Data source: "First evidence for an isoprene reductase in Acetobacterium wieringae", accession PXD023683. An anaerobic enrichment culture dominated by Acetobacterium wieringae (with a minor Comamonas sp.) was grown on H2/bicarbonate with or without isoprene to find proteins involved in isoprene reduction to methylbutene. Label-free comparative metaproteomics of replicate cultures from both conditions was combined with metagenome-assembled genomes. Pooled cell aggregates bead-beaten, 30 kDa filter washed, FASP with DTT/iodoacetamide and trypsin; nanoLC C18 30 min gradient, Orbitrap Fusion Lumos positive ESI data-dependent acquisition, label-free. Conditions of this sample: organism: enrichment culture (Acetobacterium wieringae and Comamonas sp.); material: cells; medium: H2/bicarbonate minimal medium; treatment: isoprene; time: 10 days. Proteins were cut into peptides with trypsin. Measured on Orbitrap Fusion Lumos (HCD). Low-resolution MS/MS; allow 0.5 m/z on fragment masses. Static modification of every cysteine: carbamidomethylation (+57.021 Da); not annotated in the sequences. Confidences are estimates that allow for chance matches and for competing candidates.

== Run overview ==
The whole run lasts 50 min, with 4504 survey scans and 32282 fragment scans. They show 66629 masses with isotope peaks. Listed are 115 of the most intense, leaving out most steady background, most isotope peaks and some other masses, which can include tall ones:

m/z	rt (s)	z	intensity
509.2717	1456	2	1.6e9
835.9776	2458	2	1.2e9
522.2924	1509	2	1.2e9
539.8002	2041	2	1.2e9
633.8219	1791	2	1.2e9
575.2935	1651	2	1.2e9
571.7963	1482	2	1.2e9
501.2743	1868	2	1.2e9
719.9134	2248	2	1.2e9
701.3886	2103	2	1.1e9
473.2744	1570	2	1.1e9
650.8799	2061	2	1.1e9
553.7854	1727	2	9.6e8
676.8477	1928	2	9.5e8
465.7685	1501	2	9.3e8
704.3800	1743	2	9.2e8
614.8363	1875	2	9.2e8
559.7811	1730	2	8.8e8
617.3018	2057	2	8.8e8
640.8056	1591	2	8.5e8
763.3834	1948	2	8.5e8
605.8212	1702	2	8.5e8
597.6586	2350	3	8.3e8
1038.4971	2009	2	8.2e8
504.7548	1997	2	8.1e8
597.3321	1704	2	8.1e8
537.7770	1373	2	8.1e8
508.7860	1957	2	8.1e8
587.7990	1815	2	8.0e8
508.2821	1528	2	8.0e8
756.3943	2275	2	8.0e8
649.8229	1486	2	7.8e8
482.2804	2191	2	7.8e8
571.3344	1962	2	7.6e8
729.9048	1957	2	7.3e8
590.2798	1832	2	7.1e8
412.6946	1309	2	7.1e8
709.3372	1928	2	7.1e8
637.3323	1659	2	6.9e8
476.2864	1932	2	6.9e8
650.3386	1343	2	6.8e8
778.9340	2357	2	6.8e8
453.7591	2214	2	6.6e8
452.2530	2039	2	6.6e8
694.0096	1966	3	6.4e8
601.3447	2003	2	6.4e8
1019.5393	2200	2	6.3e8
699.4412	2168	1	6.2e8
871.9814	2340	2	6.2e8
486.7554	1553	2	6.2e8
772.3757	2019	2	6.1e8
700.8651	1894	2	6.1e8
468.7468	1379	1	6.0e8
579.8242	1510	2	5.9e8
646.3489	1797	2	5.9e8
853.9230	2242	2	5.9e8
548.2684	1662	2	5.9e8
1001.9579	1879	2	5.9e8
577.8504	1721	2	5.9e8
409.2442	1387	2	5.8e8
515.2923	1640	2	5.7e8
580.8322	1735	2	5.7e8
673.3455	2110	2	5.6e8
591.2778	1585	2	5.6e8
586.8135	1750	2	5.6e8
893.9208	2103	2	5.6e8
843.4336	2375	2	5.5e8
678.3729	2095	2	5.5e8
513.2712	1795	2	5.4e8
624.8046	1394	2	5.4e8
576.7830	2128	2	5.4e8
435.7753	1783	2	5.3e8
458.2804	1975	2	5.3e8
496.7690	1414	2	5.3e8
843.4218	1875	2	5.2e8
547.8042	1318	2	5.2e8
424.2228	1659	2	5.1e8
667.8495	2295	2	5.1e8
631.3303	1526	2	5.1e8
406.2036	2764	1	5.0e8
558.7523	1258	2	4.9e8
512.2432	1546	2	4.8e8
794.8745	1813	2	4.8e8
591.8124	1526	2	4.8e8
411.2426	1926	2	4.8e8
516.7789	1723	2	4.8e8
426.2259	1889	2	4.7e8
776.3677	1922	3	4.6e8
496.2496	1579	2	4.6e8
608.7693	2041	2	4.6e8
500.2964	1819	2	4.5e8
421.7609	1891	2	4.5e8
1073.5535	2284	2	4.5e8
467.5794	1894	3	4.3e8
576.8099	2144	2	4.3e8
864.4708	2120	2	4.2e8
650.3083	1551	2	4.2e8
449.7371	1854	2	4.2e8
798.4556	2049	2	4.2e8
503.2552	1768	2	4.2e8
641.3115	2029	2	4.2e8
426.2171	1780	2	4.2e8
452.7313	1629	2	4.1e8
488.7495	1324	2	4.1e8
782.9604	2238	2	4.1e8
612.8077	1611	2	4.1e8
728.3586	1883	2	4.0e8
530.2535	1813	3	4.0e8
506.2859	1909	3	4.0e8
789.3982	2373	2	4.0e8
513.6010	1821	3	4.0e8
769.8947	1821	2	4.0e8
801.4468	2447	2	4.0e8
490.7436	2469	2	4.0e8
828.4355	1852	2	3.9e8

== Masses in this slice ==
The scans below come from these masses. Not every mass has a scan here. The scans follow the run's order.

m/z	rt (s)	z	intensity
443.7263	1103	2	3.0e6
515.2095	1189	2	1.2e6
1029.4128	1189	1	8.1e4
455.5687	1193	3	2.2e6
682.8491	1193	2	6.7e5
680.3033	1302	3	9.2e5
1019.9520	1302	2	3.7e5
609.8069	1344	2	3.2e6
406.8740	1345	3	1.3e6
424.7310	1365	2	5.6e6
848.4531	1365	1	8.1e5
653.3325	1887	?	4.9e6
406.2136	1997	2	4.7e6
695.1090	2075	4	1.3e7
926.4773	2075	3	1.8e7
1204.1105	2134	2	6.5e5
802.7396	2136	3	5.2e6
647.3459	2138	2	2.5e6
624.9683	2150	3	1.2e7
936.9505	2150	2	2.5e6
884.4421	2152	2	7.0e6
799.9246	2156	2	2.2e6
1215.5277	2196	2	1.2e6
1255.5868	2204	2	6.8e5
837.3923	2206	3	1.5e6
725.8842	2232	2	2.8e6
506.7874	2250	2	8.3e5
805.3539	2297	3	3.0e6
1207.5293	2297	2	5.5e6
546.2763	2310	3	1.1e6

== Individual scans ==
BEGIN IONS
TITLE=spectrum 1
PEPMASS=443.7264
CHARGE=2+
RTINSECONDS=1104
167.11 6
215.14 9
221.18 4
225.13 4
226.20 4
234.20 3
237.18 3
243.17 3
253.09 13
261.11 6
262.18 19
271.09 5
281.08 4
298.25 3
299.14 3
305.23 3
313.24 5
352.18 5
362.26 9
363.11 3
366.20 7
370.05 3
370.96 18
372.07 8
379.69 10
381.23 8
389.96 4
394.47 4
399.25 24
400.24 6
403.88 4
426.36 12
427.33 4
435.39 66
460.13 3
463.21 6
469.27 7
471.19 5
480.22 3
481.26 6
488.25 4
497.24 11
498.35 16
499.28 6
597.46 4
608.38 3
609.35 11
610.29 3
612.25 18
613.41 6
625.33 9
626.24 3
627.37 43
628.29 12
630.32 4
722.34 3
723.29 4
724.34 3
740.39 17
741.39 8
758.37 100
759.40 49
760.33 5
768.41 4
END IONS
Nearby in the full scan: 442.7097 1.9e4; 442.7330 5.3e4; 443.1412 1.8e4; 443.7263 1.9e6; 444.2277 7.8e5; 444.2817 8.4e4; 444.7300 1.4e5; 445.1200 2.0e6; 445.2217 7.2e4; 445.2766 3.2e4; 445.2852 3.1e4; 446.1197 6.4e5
Top hit: KMEVHDK
Est. probability: 99%
Next best: none close
Fragment ions: 243.17 (b2-NH3) | 262.18 (y2) | 370.96 (b6^2 or y6-H2O^2) | 379.69 (y6^2) | 381.23 (y3-H2O) | 399.25 (y3) | 400.24 (y3+i) | 471.19 (b4-NH3) | 481.26 (y4-NH3) | 488.25 (b4) | 498.35 (y4) | 499.28 (y4+i) | 608.38 (b5-NH3) | 609.35 (y5-H2O) | 625.33 (b5) | 626.24 (b5+i) | 627.37 (y5) | 628.29 (y5+i) | 722.34 (b6-H2O) | 723.29 (b6-NH3) | 724.34 (b6-NH3+i) | 740.39 (b6) | 758.37 (y6) | 759.40 (y6+i)

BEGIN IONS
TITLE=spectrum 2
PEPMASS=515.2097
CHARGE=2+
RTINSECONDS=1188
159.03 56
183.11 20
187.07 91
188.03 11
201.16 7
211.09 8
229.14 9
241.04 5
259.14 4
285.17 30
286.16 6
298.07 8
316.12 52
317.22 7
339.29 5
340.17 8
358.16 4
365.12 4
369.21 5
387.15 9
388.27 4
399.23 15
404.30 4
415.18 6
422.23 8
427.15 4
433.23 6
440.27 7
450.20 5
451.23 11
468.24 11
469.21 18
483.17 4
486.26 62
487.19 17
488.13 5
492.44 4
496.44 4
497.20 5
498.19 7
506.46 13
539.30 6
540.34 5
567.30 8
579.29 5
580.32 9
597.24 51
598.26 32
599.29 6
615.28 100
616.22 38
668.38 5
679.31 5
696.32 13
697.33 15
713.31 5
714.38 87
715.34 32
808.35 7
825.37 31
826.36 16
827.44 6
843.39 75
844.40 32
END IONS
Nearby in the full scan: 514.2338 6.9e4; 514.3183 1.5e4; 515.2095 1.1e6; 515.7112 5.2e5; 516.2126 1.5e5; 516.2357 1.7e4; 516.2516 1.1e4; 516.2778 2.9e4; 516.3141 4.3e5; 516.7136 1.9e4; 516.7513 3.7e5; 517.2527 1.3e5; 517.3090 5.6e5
Top hit: GEEVESNHE
Est. probability: 99%
Next best: none close
Fragment ions: 159.03 (a2) | 187.07 (b2) | 285.17 (y2) | 298.07 (b3-H2O) | 316.12 (b3) | 399.23 (y3) | 415.18 (b4) | 422.23 (y7^2) | 468.24 (y4-H2O) | 469.21 (y4-NH3) | 486.26 (y4) | 487.19 (y4+i) | 506.46 (prec-H2O^2) | 615.28 (y5) | 616.22 (y5+i) | 696.32 (y6-H2O) | 697.33 (y6-NH3) | 714.38 (y6) | 715.34 (y6+i) | 843.39 (y7) | 844.40 (y7+i)

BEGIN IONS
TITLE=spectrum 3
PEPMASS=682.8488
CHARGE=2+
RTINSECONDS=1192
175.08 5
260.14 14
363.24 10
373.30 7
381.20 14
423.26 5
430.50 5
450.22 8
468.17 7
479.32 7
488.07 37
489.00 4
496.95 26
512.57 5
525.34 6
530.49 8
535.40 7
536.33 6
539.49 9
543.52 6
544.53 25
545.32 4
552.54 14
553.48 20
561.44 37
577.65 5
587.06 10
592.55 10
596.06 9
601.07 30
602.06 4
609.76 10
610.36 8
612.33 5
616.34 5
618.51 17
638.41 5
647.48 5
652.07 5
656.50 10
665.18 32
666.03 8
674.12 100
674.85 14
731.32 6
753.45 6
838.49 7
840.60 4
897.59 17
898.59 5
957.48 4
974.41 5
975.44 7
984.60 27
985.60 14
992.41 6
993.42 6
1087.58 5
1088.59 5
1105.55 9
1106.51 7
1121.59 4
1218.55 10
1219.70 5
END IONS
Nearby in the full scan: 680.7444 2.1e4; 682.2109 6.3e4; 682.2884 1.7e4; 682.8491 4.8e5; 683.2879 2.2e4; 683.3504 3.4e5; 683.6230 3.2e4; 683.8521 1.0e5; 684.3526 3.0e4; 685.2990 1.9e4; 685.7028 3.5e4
Top hit: ENHSGSHKDIIK
Est. probability: 99%
Next best: none close
Fragment ions: 260.14 (y2) | 363.24 (b3-H2O) | 373.30 (y3) | 381.20 (b3) | 450.22 (b4-H2O) | 468.17 (b4) | 496.95 (b9^2) | 525.34 (b5) | 552.54 (y10-H2O^2) | 553.48 (b10^2) | 561.44 (y10^2) | 612.33 (b6) | 616.34 (y5) | 618.51 (y11^2) | 674.12 (prec-H2O^2) | 731.32 (b7-H2O) | 753.45 (y6) | 840.60 (y7) | 897.59 (y8) | 898.59 (y8+i) | 974.41 (b9-H2O) | 975.44 (b9-NH3) | 984.60 (y9) | 985.60 (y9+i) | 992.41 (b9) | 1087.58 (b10-H2O) | 1105.55 (b10) | 1106.51 (b10+i) | 1121.59 (y10) | 1218.55 (b11) | 1219.70 (b11+i)

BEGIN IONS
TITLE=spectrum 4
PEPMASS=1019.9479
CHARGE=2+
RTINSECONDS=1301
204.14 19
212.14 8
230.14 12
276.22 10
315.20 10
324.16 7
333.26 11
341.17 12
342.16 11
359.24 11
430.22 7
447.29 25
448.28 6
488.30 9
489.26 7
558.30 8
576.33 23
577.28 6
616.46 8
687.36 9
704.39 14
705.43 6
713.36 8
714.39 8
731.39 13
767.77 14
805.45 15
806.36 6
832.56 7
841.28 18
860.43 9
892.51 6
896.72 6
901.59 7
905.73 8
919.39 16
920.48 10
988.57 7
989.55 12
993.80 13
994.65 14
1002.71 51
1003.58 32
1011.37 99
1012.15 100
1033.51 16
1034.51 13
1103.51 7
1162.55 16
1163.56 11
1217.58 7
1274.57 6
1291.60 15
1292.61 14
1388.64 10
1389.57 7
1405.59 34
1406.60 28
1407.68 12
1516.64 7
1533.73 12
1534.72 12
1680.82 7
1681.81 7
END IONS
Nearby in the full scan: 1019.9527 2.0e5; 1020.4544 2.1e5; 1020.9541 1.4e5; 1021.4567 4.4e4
Top hit: QTEFKNEENNTQENEGK
Est. probability: 99%
Next best: none close
Fragment ions: 204.14 (y2) | 212.14 (b2-H2O) | 230.14 (b2) | 315.20 (y3-H2O) | 333.26 (y3) | 341.17 (b3-H2O) | 359.24 (b3) | 430.22 (y4-NH3) | 447.29 (y4) | 448.28 (y4+i) | 488.30 (b4-H2O) | 558.30 (y5-H2O) | 576.33 (y5) | 577.28 (y5+i) | 616.46 (b5-H2O) | 687.36 (y6-NH3) | 704.39 (y6) | 705.43 (y6+i) | 731.39 (b6-NH3) | 805.45 (y7) | 806.36 (y7+i) | 860.43 (b7-NH3) | 901.59 (y8-H2O) | 905.73 (y15^2) | 919.39 (y8) | 920.48 (y8+i) | 988.57 (b8-H2O) | 989.55 (b8-NH3) | 1011.37 (prec-H2O^2) | 1033.51 (y9) | 1034.51 (y9+i) | 1103.51 (b9-NH3) | 1162.55 (y10) | 1163.56 (y10+i) | 1217.58 (b10-NH3) | 1274.57 (y11-NH3) | 1291.60 (y11) | 1292.61 (y11+i) | 1388.64 (y12-NH3) | 1389.57 (y12-NH3+i) | 1405.59 (y12) | 1406.60 (y12+i) | 1516.64 (y13-NH3) | 1533.73 (y13) | 1534.72 (y13+i) | 1680.82 (y14) | 1681.81 (y14+i)

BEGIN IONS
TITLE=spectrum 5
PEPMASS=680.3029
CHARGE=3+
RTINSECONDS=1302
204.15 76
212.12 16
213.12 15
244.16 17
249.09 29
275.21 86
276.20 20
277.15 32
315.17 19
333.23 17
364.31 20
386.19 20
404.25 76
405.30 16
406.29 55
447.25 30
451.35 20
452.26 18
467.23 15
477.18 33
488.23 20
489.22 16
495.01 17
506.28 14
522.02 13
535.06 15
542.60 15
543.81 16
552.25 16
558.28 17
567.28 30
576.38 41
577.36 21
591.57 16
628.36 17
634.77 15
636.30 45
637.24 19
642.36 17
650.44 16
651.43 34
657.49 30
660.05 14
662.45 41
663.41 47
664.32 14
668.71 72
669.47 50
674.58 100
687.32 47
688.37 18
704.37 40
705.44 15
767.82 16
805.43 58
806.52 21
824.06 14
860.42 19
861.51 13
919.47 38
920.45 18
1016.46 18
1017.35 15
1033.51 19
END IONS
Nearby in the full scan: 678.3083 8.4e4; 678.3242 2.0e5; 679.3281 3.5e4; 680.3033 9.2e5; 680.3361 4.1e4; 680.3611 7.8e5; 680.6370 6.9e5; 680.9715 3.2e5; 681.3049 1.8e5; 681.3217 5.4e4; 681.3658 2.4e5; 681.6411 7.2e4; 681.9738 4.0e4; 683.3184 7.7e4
Same neutral mass as scan 4, at another charge and at about the same time. The peaks in common include that scan's y2, y3, y4, y5, y6, y7, y8 and y9.
Top hit: QTEFKNEENNTQENEGK
Est. probability: 99%
Next best: none close
Fragment ions: 204.15 (y2) | 212.12 (b2-H2O) | 315.17 (y3-H2O) | 333.23 (y3) | 447.25 (y4) | 488.23 (b4-H2O) | 506.28 (b4) | 558.28 (y5-H2O) | 576.38 (y5) | 668.71 (b11^2) | 674.58 (prec-H2O^3) | 704.37 (y6) | 705.44 (y6+i) | 805.43 (y7) | 806.52 (y7+i) | 860.42 (b7-NH3) | 861.51 (b7-NH3+i) | 919.47 (y8) | 920.45 (y8+i) | 1016.46 (y9-NH3) | 1033.51 (y9)

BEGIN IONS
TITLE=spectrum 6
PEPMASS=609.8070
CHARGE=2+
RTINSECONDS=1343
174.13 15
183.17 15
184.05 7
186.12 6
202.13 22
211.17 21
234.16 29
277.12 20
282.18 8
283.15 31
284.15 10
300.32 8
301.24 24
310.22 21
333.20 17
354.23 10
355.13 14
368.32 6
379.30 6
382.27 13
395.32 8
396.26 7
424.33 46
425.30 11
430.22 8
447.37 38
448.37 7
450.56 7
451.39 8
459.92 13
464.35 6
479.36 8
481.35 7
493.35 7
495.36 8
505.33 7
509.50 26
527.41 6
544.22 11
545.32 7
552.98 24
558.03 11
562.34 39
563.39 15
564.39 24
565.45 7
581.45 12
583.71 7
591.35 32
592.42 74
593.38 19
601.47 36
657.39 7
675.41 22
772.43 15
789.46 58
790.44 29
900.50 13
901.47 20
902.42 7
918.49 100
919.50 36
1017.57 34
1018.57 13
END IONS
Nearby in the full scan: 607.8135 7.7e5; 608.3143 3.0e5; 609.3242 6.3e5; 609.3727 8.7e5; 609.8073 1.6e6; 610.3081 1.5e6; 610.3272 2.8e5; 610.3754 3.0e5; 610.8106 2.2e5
Top hit: NSVENLDGSRK
Est. probability: 99%
Next best: none close
Fragment ions: 174.13 (a2) | 202.13 (b2) | 283.15 (b3-H2O) | 301.24 (b3) | 395.32 (y7^2) | 430.22 (b4) | 447.37 (y4) | 448.37 (y4+i) | 459.92 (y8^2) | 509.50 (y9^2) | 544.22 (b5) | 552.98 (y10^2) | 562.34 (y5) | 563.39 (y5+i) | 675.41 (y6) | 772.43 (b7) | 789.46 (y7) | 790.44 (y7+i) | 900.50 (y8-H2O) | 901.47 (y8-NH3) | 902.42 (y8-NH3+i) | 918.49 (y8) | 919.50 (y8+i) | 1017.57 (y9) | 1018.57 (y9+i)

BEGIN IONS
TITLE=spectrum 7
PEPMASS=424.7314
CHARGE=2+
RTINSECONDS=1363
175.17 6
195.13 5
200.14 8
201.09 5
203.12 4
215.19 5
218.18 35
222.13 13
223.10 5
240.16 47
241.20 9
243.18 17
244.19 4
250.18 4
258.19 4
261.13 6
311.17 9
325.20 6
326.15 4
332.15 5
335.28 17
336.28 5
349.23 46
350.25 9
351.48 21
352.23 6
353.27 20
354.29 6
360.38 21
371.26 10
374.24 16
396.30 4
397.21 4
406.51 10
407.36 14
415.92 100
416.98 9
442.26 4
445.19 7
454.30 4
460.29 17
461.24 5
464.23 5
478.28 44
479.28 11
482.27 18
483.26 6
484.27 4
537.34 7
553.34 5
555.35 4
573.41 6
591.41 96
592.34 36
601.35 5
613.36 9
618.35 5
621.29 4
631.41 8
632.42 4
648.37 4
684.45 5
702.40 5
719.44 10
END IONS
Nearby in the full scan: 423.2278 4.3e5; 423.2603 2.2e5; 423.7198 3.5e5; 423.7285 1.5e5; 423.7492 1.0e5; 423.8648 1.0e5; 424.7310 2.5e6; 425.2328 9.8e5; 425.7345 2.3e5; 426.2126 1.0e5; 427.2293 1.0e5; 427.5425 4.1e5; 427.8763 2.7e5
Top hit: EKLEMAK
Est. probability: 99%
Next best: none close
Fragment ions: 200.14 (y2-H2O) | 218.18 (y2) | 258.19 (b2) | 332.15 (y3-NH3) | 349.23 (y3) | 350.25 (y3+i) | 353.27 (b3-H2O) | 360.38 (y6^2) | 371.26 (b3) | 415.92 (prec-H2O^2) | 460.29 (y4-H2O) | 478.28 (y4) | 479.28 (y4+i) | 482.27 (b4-H2O) | 573.41 (y5-H2O) | 591.41 (y5) | 592.34 (y5+i) | 613.36 (b5-H2O) | 631.41 (b5) | 632.42 (b5+i) | 684.45 (b6-H2O) | 719.44 (y6)

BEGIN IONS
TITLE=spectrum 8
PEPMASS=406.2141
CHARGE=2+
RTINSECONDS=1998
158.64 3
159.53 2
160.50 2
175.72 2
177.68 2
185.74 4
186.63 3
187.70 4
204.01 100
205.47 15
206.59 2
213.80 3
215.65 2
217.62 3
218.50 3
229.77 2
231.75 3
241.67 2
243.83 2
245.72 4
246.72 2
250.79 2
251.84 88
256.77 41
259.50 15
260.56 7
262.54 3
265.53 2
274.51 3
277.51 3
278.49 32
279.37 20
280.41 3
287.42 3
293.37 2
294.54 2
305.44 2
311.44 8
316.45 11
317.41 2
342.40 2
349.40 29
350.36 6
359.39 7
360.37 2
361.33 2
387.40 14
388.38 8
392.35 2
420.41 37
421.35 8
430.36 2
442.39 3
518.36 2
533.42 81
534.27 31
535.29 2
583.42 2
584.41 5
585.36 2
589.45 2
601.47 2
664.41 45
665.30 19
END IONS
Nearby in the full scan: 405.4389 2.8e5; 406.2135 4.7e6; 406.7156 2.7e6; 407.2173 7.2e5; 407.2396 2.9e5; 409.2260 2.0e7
Top hit: FMLAAMK
Est. probability: 99%
Next best: none close
Fragment ions: 278.49 (y2) | 349.40 (y3) | 350.36 (y3+i) | 420.41 (y4) | 421.35 (y4+i) | 533.42 (y5) | 534.27 (y5+i) | 664.41 (y6)

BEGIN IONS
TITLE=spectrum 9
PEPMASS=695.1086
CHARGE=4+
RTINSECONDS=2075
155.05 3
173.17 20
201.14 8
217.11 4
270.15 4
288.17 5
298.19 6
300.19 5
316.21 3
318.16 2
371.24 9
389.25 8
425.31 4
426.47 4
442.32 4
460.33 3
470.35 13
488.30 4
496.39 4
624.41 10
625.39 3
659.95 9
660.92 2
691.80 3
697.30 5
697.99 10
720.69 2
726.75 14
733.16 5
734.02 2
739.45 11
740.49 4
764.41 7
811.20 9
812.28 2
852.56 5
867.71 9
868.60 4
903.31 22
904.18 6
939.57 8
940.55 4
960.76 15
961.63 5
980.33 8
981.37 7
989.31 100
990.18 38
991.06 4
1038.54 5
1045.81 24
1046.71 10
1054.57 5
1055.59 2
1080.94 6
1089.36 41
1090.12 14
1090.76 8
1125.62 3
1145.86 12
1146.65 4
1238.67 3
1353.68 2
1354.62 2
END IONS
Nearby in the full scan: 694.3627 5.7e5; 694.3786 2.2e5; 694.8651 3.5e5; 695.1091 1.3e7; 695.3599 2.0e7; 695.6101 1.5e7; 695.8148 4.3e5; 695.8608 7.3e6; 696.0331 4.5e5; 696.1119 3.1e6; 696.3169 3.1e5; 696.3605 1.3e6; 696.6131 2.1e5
Top hit: ATDTVLSIGDAIRPGANADSLDQAHLR
Est. probability: 99%
Next best: none close
Fragment ions: 155.05 (b2-H2O) | 173.17 (b2) | 371.24 (b4-H2O) | 389.25 (b4) | 425.31 (y3) | 460.33 (a5) | 470.35 (y8^2 or b5-H2O) | 488.30 (b5) | 496.39 (y4) | 624.41 (y5) | 625.39 (y5+i) | 659.95 (y19^3) | 726.75 (y21^3) | 733.16 (y14^2) | 739.45 (y6) | 740.49 (y6+i) | 811.20 (y15^2) | 852.56 (y7) | 867.71 (y16^2) | 903.31 (y17^2) | 939.57 (y8) | 940.55 (y8+i) | 960.76 (y18^2) | 989.31 (y19^2) | 1045.81 (y20^2) | 1054.57 (y9) | 1055.59 (y9+i) | 1089.36 (y21^2) | 1125.62 (y10) | 1145.86 (y22^2) | 1353.68 (y26^2)

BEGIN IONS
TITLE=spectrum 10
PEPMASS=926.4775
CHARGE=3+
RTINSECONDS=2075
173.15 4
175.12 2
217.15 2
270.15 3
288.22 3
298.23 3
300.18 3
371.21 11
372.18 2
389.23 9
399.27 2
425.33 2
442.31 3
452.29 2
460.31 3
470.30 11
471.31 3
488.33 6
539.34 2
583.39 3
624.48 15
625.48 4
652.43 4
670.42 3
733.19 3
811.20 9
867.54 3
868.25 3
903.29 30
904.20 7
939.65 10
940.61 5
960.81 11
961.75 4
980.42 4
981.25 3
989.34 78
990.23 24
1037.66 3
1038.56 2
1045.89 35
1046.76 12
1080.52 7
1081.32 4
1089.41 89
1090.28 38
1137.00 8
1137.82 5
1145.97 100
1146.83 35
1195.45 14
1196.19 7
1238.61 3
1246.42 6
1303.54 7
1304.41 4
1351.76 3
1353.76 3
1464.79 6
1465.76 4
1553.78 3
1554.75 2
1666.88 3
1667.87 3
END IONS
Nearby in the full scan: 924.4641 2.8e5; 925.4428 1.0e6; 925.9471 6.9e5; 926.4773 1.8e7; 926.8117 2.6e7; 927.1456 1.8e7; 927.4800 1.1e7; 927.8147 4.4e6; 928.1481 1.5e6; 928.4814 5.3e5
The same neutral mass as scan 9, at another charge and at about the same time. Shared peaks include that scan's y16^2, y17^2, y18^2, y19^2, y20^2, y21^2, y22^2 and y26^2.
Top hit: ATDTVLSIGDAIRPGANADSLDQAHLR
Est. probability: 99%
Next best: none close
Fragment ions: 173.15 (b2) | 175.12 (y1) | 270.15 (b3-H2O) | 371.21 (b4-H2O) | 372.18 (b4-H2O+i) | 389.23 (b4) | 425.33 (y3) | 460.31 (a5) | 470.30 (b5-H2O or y8^2) | 488.33 (b5) | 583.39 (b6-H2O) | 624.48 (y5) | 625.48 (y5+i) | 670.42 (b7-H2O) | 733.19 (y14^2) | 811.20 (y15^2) | 867.54 (y16^2) | 903.29 (y17^2) | 939.65 (y8) | 940.61 (y8+i) | 960.81 (y18^2) | 989.34 (y19^2) | 1045.89 (y20^2) | 1089.41 (y21^2) | 1145.97 (y22^2) | 1195.45 (y23^2) | 1303.54 (y25^2) | 1353.76 (y26^2) | 1464.79 (y14) | 1465.76 (y14+i)

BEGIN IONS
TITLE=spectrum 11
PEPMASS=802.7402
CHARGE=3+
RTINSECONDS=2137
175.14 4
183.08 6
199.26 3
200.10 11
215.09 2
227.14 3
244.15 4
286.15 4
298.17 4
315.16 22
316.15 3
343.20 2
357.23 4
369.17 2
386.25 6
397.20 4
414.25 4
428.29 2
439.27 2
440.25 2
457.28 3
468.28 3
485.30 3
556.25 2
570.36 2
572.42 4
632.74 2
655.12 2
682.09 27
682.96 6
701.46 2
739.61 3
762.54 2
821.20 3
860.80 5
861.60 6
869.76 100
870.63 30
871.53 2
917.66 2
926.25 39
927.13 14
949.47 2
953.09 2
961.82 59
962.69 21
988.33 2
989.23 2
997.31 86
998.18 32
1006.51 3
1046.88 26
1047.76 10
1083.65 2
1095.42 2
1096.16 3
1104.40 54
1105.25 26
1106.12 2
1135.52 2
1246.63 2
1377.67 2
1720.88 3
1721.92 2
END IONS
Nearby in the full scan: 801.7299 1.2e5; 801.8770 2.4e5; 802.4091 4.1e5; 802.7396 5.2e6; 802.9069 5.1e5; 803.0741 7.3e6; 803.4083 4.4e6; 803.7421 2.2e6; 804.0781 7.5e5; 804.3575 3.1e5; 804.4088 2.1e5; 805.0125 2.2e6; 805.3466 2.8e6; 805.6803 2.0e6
Top hit: AQDVAALPYDVYNREEAAIAAR
Est. probability: 99%
Next best: none close
Fragment ions: 175.14 (y1) | 183.08 (b2-NH3) | 200.10 (b2) | 298.17 (b3-NH3) | 315.16 (b3) | 386.25 (a4) | 397.20 (b4-NH3) | 414.25 (b4) | 457.28 (a5) | 468.28 (b5-NH3) | 485.30 (b5) | 556.25 (b6) | 682.09 (y12^2) | 701.46 (y7) | 739.61 (y13^2) | 821.20 (y14^2) | 869.76 (y15^2) | 926.25 (y16^2) | 961.82 (y17^2) | 997.31 (y18^2) | 1046.88 (y19^2) | 1083.65 (y10-NH3) | 1104.40 (y20^2) | 1246.63 (y11-NH3) | 1720.88 (y15-NH3) | 1721.92 (y15-NH3+i)

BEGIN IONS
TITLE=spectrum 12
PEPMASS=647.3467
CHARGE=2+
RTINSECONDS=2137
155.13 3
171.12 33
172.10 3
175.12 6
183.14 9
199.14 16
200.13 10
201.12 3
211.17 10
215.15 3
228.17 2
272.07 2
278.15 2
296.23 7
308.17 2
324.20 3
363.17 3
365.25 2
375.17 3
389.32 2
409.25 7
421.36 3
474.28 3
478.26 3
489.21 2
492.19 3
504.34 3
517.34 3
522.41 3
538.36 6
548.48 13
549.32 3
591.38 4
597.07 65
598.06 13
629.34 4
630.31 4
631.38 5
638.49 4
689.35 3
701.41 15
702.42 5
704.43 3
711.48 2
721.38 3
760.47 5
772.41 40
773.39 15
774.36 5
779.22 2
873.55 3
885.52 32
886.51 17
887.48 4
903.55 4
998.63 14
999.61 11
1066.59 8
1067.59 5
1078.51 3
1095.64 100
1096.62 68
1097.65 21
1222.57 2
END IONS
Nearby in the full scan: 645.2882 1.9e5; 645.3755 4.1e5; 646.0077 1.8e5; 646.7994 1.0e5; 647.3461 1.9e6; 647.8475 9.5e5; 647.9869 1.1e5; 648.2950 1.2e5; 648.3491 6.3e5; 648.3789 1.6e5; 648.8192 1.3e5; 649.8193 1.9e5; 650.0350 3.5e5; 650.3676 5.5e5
Top hit: TPPLIAYYAER
Est. probability: 99%
Next best: none close
Fragment ions: 171.12 (a2) | 175.12 (y1) | 199.14 (b2) | 278.15 (b3-H2O) | 296.23 (b3) | 375.17 (y3) | 409.25 (b4) | 504.34 (b5-H2O) | 522.41 (b5) | 538.36 (y4) | 548.48 (y9^2) | 597.07 (y10^2) | 638.49 (prec-H2O^2) | 701.41 (y5) | 702.42 (y5+i) | 772.41 (y6) | 773.39 (y6+i) | 885.52 (y7) | 886.51 (y7+i) | 998.63 (y8) | 999.61 (y8+i) | 1078.51 (y9-NH3) | 1095.64 (y9) | 1096.62 (y9+i)

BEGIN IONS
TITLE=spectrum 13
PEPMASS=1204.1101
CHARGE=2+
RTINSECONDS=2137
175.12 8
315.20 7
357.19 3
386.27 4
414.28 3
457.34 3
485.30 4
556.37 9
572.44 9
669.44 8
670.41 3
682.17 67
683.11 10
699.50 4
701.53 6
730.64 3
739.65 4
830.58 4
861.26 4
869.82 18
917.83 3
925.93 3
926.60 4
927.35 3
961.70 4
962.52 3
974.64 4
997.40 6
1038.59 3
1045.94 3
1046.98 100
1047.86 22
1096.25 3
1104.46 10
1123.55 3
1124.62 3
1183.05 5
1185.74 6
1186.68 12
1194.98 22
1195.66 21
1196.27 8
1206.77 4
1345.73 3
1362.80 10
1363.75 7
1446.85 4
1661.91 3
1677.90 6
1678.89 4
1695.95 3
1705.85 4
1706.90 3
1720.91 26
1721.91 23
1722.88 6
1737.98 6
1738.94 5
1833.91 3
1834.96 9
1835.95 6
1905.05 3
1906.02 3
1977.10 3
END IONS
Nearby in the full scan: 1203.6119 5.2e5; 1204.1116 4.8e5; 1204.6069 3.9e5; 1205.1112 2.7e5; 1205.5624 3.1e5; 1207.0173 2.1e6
Top hit: AQDVAALPYDVYNREEAAIAAR isolated at M+1
Est. probability: 95%
Next best: none close
Fragment ions: 175.12 (y1) | 315.20 (b3) | 386.27 (a4) | 414.28 (b4) | 457.34 (a5) | 485.30 (b5) | 556.37 (b6) | 572.44 (y6) | 669.44 (b7) | 670.41 (b7+i) | 682.17 (y12^2) | 701.53 (y7) | 739.65 (y13^2) | 830.58 (y8) | 869.82 (y15^2) | 961.70 (y17^2) | 1046.98 (y19^2) | 1104.46 (y20^2) | 1194.98 (prec-H2O^2) | 1345.73 (y12-NH3) | 1362.80 (y12) | 1363.75 (y12+i) | 1677.90 (a15) | 1705.85 (b15) | 1706.90 (b15+i) | 1720.91 (y15-NH3) | 1721.91 (y15-NH3+i) | 1737.98 (y15) | 1738.94 (y15+i) | 1833.91 (y16-NH3) | 1834.96 (b16) | 1835.95 (b16+i) | 1905.05 (y17-NH3) | 1906.02 (b17) | 1977.10 (b18)

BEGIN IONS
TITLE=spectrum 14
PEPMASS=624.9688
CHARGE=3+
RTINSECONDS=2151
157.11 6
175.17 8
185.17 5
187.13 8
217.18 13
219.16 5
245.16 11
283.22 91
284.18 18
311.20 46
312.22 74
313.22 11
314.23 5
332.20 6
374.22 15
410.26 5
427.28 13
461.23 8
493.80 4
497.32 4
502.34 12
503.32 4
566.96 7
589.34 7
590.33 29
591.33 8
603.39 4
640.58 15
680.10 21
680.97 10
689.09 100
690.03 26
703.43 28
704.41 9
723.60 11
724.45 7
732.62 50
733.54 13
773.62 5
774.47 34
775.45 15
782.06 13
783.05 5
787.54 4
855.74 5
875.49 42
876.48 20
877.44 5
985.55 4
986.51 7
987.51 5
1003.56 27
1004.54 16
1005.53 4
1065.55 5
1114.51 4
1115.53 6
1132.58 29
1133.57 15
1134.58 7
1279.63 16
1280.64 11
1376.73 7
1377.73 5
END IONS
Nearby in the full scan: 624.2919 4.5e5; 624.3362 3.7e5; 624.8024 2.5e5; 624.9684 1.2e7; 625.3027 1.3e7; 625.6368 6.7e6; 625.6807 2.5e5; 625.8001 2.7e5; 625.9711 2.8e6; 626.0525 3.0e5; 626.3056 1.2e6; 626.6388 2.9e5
Top hit: YFVSPFEQTALYDHR
Est. probability: 99%
Next best: none close
Fragment ions: 175.17 (y1) | 283.22 (a2) | 311.20 (b2) | 312.22 (y2) | 427.28 (y3) | 497.32 (b4) | 502.34 (y8^2) | 566.96 (y9^2) | 590.33 (y4) | 591.33 (y4+i) | 640.58 (y10^2) | 680.10 (y11-H2O^2) | 689.09 (y11^2) | 703.43 (y5) | 704.41 (y5+i) | 732.62 (y12^2) | 774.47 (y6) | 775.45 (y6+i) | 782.06 (y13^2) | 855.74 (y14^2) | 875.49 (y7) | 876.48 (y7+i) | 985.55 (y8-H2O) | 986.51 (y8-NH3) | 987.51 (y8-NH3+i) | 1003.56 (y8) | 1004.54 (y8+i) | 1115.53 (y9-NH3) | 1132.58 (y9) | 1133.57 (y9+i) | 1279.63 (y10) | 1280.64 (y10+i) | 1376.73 (y11) | 1377.73 (y11+i)

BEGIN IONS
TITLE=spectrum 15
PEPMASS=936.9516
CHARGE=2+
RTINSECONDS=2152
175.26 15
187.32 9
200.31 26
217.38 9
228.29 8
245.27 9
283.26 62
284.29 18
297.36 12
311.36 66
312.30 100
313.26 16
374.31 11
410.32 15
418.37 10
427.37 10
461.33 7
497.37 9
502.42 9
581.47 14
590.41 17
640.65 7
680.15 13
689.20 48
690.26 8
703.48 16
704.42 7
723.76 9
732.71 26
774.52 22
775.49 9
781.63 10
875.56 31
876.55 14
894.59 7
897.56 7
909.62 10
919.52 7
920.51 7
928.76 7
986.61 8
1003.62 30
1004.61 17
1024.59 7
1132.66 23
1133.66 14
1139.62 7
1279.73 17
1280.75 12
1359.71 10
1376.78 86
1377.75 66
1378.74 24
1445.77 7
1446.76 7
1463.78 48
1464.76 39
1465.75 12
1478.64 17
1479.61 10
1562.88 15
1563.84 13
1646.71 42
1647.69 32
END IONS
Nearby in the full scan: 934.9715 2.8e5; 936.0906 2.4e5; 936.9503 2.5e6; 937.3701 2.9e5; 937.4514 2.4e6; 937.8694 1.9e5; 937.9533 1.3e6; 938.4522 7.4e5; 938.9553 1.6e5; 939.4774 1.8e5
The same neutral mass as scan 14, in a different charge state and at about the same time. The peaks in common include scan 14's y8, y8^2, y9, y10, y10^2, y11, y11^2 and y12^2.
Top hit: YFVSPFEQTALYDHR
Est. probability: 99%
Next best: none close
Fragment ions: 175.26 (y1) | 283.26 (a2) | 311.36 (b2) | 312.30 (y2) | 410.32 (b3) | 427.37 (y3) | 497.37 (b4) | 502.42 (y8^2) | 590.41 (y4) | 640.65 (y10^2) | 680.15 (y11-H2O^2) | 689.20 (y11^2) | 703.48 (y5) | 704.42 (y5+i) | 732.71 (y12^2) | 774.52 (y6) | 775.49 (y6+i) | 875.56 (y7) | 876.55 (y7+i) | 928.76 (prec-NH3^2) | 986.61 (y8-NH3) | 1003.62 (y8) | 1004.61 (y8+i) | 1132.66 (y9) | 1133.66 (y9+i) | 1279.73 (y10) | 1280.75 (y10+i) | 1359.71 (y11-NH3) | 1376.78 (y11) | 1377.75 (y11+i) | 1445.77 (y12-H2O) | 1463.78 (y12) | 1464.76 (y12+i) | 1562.88 (y13) | 1563.84 (y13+i)

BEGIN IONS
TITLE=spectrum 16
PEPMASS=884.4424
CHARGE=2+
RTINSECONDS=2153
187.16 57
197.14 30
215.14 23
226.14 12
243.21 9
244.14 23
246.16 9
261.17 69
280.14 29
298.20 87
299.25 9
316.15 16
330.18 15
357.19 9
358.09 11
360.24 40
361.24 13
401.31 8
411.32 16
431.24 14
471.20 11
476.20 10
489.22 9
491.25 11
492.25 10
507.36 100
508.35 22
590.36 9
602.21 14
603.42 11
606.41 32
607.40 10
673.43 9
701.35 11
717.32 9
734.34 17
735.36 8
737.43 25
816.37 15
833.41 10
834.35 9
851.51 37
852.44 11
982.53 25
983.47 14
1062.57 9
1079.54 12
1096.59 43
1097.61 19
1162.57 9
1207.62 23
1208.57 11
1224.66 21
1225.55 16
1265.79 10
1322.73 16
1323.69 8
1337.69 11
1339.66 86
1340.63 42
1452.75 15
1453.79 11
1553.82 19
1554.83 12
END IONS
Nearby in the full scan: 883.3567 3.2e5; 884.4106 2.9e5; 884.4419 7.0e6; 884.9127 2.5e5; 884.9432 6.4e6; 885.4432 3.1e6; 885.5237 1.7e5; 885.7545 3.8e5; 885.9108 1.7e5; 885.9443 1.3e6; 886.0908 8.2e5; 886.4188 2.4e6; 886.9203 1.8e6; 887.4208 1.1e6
Top hit: ITTIDQNMNMVFVNK
Est. probability: 99%
Next best: none close
Fragment ions: 187.16 (a2) | 197.14 (b2-H2O) | 215.14 (b2) | 243.21 (y2-H2O) | 244.14 (y2-NH3) | 261.17 (y2) | 298.20 (b3-H2O) | 316.15 (b3) | 360.24 (y3) | 361.24 (y3+i) | 401.31 (a4) | 411.32 (b4-H2O) | 507.36 (y4) | 508.35 (y4+i) | 606.41 (y5) | 607.40 (y5+i) | 737.43 (y6) | 851.51 (y7) | 852.44 (y7+i) | 982.53 (y8) | 983.47 (y8+i) | 1079.54 (y9-NH3) | 1096.59 (y9) | 1097.61 (y9+i) | 1162.57 (b10) | 1207.62 (y10-NH3) | 1208.57 (y10-NH3+i) | 1224.66 (y10) | 1225.55 (y10+i) | 1339.66 (y11) | 1340.63 (y11+i) | 1452.75 (y12) | 1453.79 (y12+i) | 1553.82 (y13) | 1554.83 (y13+i)

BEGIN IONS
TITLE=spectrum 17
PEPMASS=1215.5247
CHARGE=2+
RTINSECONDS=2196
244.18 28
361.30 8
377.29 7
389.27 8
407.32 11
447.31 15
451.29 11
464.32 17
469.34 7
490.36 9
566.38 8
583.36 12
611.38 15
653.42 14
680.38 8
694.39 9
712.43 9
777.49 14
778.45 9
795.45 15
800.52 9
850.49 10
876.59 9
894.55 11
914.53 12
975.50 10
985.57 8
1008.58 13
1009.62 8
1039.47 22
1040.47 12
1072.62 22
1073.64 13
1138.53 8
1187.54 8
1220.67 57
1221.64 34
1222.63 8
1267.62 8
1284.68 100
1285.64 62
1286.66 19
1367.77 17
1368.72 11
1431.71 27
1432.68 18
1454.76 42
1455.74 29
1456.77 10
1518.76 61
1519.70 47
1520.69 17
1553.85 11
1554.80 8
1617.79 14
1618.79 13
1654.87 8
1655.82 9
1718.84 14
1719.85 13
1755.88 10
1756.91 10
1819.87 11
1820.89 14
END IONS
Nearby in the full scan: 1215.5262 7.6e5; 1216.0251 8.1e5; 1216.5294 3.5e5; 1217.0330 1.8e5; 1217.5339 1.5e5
Top hit: DQYGFTTVSFPDSANM[Oxidation]YEDVK
Est. probability: 99%
Next best: none close
Fragment ions: 244.18 (b2) | 361.30 (y3) | 389.27 (b3-H2O) | 407.32 (b3) | 447.31 (b4-NH3) | 464.32 (b4) | 490.36 (y4) | 583.36 (a5) | 611.38 (b5) | 653.42 (y5) | 694.39 (b6-H2O) | 712.43 (b6) | 795.45 (b7-H2O) | 800.52 (y6) | 894.55 (b8-H2O) | 914.53 (y7) | 985.57 (y8) | 1072.62 (y9) | 1073.64 (y9+i) | 1187.54 (y10) | 1267.62 (y11-NH3) | 1284.68 (y11) | 1285.64 (y11+i) | 1431.71 (y12) | 1432.68 (y12+i) | 1518.76 (y13) | 1519.70 (y13+i) | 1617.79 (y14) | 1618.79 (y14+i) | 1718.84 (y15) | 1719.85 (y15+i) | 1819.87 (y16) | 1820.89 (y16+i)

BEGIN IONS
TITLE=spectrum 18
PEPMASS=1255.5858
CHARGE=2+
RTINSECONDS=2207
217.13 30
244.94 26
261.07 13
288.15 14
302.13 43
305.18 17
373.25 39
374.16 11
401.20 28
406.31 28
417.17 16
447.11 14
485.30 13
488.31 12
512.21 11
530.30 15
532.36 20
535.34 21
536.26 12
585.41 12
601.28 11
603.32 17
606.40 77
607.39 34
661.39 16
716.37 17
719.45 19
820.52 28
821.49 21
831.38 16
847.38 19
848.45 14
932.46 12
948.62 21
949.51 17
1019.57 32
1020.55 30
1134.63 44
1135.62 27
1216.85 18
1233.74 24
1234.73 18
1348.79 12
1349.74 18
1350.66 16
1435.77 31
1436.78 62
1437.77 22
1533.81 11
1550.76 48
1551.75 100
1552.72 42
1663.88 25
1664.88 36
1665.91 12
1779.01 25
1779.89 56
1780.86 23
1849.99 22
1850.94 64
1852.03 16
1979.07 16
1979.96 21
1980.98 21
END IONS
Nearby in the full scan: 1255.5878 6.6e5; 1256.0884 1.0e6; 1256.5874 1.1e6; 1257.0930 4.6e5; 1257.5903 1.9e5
Top hit: MIGVMEADIDSDVDAQTIAETGTK
Est. probability: 99%
Next best: none close
Fragment ions: 217.13 (a2) | 288.15 (y3-NH3) | 302.13 (b3) | 305.18 (y3) | 373.25 (a4) | 401.20 (b4) | 406.31 (y4) | 532.36 (b5) | 535.34 (y5) | 606.40 (y6) | 607.39 (y6+i) | 661.39 (b6) | 719.45 (y7) | 820.52 (y8) | 847.38 (b8) | 932.46 (a9) | 948.62 (y9) | 1019.57 (y10) | 1134.63 (y11) | 1135.62 (y11+i) | 1233.74 (y12) | 1234.73 (y12+i) | 1348.79 (y13) | 1435.77 (y14) | 1533.81 (y15-NH3) | 1550.76 (y15) | 1663.88 (y16) | 1779.01 (y17) | 1849.99 (y18) | 1979.07 (y19) | 1979.96 (y19+i)

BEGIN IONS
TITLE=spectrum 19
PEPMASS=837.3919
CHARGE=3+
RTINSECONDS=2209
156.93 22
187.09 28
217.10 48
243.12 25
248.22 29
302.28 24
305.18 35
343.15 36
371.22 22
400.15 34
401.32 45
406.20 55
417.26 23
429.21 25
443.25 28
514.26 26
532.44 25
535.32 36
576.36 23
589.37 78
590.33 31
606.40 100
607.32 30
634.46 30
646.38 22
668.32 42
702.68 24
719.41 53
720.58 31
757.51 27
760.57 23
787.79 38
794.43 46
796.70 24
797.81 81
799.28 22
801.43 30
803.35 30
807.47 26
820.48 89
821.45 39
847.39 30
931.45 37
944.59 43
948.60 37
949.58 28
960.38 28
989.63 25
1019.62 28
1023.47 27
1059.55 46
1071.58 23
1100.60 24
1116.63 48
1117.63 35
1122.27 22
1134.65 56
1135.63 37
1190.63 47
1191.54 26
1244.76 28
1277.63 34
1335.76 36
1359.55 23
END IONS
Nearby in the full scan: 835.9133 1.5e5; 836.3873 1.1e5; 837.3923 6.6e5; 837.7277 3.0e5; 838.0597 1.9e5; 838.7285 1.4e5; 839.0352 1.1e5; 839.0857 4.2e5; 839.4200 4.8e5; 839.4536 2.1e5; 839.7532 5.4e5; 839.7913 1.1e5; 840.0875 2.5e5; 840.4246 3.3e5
Same neutral mass as scan 18, in a different charge state and at about the same time. The peaks in common include scan 18's y4, y5, y6, y7, y8, y9, y10 and y11.
Top hit: MIGVMEADIDSDVDAQTIAETGTK
Est. probability: 99%
Next best: none close
Fragment ions: 217.10 (a2) | 248.22 (y2) | 302.28 (b3) | 305.18 (y3) | 401.32 (b4) | 406.20 (y4) | 514.26 (b5-H2O) | 532.44 (b5) | 535.32 (y5) | 606.40 (y6) | 607.32 (y6+i) | 719.41 (y7) | 720.58 (y7+i) | 820.48 (y8) | 821.45 (y8+i) | 847.39 (b8) | 948.60 (y9) | 949.58 (y9+i) | 960.38 (b9) | 1019.62 (y10) | 1134.65 (y11) | 1135.63 (y11+i) | 1277.63 (b12)

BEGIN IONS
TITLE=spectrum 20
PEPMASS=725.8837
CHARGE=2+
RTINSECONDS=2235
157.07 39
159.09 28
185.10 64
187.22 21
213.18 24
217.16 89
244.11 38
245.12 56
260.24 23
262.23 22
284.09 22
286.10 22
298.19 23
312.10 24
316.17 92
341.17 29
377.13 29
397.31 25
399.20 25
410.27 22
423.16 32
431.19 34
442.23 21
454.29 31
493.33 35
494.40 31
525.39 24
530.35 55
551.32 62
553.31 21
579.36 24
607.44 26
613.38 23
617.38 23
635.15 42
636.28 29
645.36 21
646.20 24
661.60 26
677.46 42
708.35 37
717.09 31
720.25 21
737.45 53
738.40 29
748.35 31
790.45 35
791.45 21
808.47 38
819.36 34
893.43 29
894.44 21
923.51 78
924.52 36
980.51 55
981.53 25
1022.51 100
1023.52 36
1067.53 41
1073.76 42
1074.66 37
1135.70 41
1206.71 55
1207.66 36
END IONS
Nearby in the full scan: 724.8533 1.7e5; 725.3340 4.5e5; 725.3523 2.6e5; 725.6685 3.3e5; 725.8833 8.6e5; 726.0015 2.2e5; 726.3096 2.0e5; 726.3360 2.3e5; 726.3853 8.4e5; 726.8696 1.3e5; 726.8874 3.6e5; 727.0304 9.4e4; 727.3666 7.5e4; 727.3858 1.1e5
Top hit: MIAIVDYDVGNLK
Est. probability: 99%
Next best: none close
Fragment ions: 217.16 (a2) | 245.12 (b2) | 260.24 (y2) | 298.19 (b3-H2O) | 316.17 (b3) | 431.19 (y4) | 530.35 (y5) | 645.36 (y6) | 717.09 (prec-H2O^2) | 808.47 (y7) | 893.43 (a8) | 923.51 (y8) | 924.52 (y8+i) | 1022.51 (y9) | 1023.52 (y9+i) | 1135.70 (y10) | 1206.71 (y11) | 1207.66 (y11+i)

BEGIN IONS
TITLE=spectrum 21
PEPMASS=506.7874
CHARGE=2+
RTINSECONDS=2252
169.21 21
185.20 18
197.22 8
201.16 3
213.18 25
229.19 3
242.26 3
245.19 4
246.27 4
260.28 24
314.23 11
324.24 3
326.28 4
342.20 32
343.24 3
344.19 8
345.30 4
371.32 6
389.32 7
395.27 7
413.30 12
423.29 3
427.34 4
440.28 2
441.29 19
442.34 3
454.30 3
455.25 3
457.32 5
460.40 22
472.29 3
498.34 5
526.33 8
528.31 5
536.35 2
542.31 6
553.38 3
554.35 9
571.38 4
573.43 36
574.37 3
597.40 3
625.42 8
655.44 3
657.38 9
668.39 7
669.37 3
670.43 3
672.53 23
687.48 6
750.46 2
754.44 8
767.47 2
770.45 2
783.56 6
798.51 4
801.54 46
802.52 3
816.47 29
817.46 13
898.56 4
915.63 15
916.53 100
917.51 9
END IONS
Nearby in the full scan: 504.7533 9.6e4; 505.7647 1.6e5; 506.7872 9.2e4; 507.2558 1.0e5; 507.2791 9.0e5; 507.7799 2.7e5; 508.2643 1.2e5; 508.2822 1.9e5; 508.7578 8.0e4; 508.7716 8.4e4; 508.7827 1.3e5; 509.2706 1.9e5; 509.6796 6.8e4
Top hit: PVENLDVVK
Est. probability: 99%
Next best: none close
Fragment ions: 169.21 (a2) | 197.22 (b2) | 229.19 (y2-NH3) | 246.27 (y2) | 326.28 (b3) | 344.19 (y6^2) | 345.30 (y3) | 423.29 (b4-NH3) | 440.28 (b4) | 460.40 (y4) | 536.35 (b5-NH3) | 553.38 (b5) | 573.43 (y5) | 574.37 (y5+i) | 668.39 (b6) | 687.48 (y6) | 750.46 (b7-NH3) | 767.47 (b7) | 798.51 (y7-H2O) | 816.47 (y7) | 817.46 (y7+i) | 898.56 (y8-NH3) | 915.63 (y8)

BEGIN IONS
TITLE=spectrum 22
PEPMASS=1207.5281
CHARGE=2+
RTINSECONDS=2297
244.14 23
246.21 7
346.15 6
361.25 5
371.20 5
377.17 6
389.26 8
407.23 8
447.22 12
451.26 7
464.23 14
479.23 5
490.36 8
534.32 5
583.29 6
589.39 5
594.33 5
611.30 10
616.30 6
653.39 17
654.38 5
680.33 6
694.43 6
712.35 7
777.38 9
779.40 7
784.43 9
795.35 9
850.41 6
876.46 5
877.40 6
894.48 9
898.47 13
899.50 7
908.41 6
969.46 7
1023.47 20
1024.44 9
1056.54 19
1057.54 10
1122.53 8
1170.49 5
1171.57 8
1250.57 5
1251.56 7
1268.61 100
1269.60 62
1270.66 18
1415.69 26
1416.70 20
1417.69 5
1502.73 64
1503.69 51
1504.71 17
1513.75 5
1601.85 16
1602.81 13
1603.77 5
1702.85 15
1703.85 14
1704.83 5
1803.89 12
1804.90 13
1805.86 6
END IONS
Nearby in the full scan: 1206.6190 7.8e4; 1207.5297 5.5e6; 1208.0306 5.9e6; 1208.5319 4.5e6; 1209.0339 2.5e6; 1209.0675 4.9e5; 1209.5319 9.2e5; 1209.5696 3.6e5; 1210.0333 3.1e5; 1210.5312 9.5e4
Against scan 17, the neutral mass is about 15.99 Da lighter. The peaks in common include that scan's b2, b3, b4, b5, b6, y3, y4 and y5. Shifted by that mass: that scan's y6 to 784.43, y7 to 898.47, y8 to 969.46, y9 to 1056.54, y10 to 1171.57.
Top hit: DQYGFTTVSFPDSANMYEDVK
Est. probability: 99%
Next best: none close
Fragment ions: 244.14 (b2) | 246.21 (y2) | 361.25 (y3) | 389.26 (b3-H2O) | 407.23 (b3) | 447.22 (b4-NH3) | 464.23 (b4) | 490.36 (y4) | 583.29 (a5) | 594.33 (b5-NH3) | 611.30 (b5) | 653.39 (y5) | 654.38 (y5+i) | 694.43 (b6-H2O) | 712.35 (b6) | 784.43 (y6) | 795.35 (b7-H2O) | 894.48 (b8-H2O) | 898.47 (y7) | 899.50 (y7+i) | 969.46 (y8) | 1056.54 (y9) | 1057.54 (y9+i) | 1171.57 (y10) | 1250.57 (y11-H2O) | 1251.56 (y11-NH3) | 1268.61 (y11) | 1269.60 (y11+i) | 1415.69 (y12) | 1416.70 (y12+i) | 1502.73 (y13) | 1503.69 (y13+i) | 1601.85 (y14) | 1602.81 (y14+i) | 1702.85 (y15) | 1703.85 (y15+i) | 1803.89 (y16) | 1804.90 (y16+i)

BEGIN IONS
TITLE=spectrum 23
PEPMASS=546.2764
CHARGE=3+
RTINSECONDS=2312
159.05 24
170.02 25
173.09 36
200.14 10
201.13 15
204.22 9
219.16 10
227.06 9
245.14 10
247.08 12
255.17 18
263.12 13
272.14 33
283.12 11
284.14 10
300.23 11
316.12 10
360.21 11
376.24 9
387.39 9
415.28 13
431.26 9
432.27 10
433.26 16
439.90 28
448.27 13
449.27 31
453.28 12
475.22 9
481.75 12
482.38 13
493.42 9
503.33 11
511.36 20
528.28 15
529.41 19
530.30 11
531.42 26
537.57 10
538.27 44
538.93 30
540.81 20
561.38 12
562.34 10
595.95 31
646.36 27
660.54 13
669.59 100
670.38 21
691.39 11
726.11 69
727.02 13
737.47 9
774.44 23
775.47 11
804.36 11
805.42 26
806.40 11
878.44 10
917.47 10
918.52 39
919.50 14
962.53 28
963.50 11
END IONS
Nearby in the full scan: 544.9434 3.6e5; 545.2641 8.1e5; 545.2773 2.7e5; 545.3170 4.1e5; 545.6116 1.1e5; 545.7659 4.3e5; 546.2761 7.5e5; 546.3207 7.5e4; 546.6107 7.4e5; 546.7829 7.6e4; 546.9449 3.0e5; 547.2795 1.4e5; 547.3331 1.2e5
Top hit: WLFDLGMKDENIR
Est. probability: 99%
Next best: none close
Fragment ions: 159.05 (Imm-W) | 272.14 (a2) | 300.23 (b2) | 432.27 (b7^2) | 453.28 (y7^2) | 481.75 (y8^2) | 531.42 (y4) | 538.27 (y9^2) | 595.95 (y10^2) | 646.36 (y5) | 669.59 (y11^2) | 726.11 (y12^2) | 774.44 (y6) | 775.47 (y6+i) | 962.53 (y8) | 963.50 (y8+i)

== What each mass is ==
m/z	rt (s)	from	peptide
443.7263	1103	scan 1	KMEVHDK
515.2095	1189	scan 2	GEEVESNHE
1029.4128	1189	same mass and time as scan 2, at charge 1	GEEVESNHE
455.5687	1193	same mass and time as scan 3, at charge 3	ENHSGSHKDIIK
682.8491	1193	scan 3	ENHSGSHKDIIK
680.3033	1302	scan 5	QTEFKNEENNTQENEGK
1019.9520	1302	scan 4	QTEFKNEENNTQENEGK
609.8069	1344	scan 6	NSVENLDGSRK
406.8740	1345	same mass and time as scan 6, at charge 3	NSVENLDGSRK
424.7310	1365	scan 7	EKLEMAK
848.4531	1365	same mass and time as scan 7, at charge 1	EKLEMAK
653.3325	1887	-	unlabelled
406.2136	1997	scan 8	FMLAAMK
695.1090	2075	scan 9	ATDTVLSIGDAIRPGANADSLDQAHLR
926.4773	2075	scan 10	ATDTVLSIGDAIRPGANADSLDQAHLR
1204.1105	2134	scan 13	AQDVAALPYDVYNREEAAIAAR isolated at M+1
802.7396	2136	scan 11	AQDVAALPYDVYNREEAAIAAR
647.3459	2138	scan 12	TPPLIAYYAER
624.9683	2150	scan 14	YFVSPFEQTALYDHR
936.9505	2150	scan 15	YFVSPFEQTALYDHR
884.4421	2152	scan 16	ITTIDQNMNMVFVNK
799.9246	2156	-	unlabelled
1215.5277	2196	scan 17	DQYGFTTVSFPDSANM[Oxidation]YEDVK
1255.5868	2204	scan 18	MIGVMEADIDSDVDAQTIAETGTK
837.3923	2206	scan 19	MIGVMEADIDSDVDAQTIAETGTK
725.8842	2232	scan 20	MIAIVDYDVGNLK
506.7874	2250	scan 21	PVENLDVVK
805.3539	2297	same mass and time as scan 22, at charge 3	DQYGFTTVSFPDSANMYEDVK
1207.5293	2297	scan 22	DQYGFTTVSFPDSANMYEDVK
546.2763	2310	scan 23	WLFDLGMKDENIR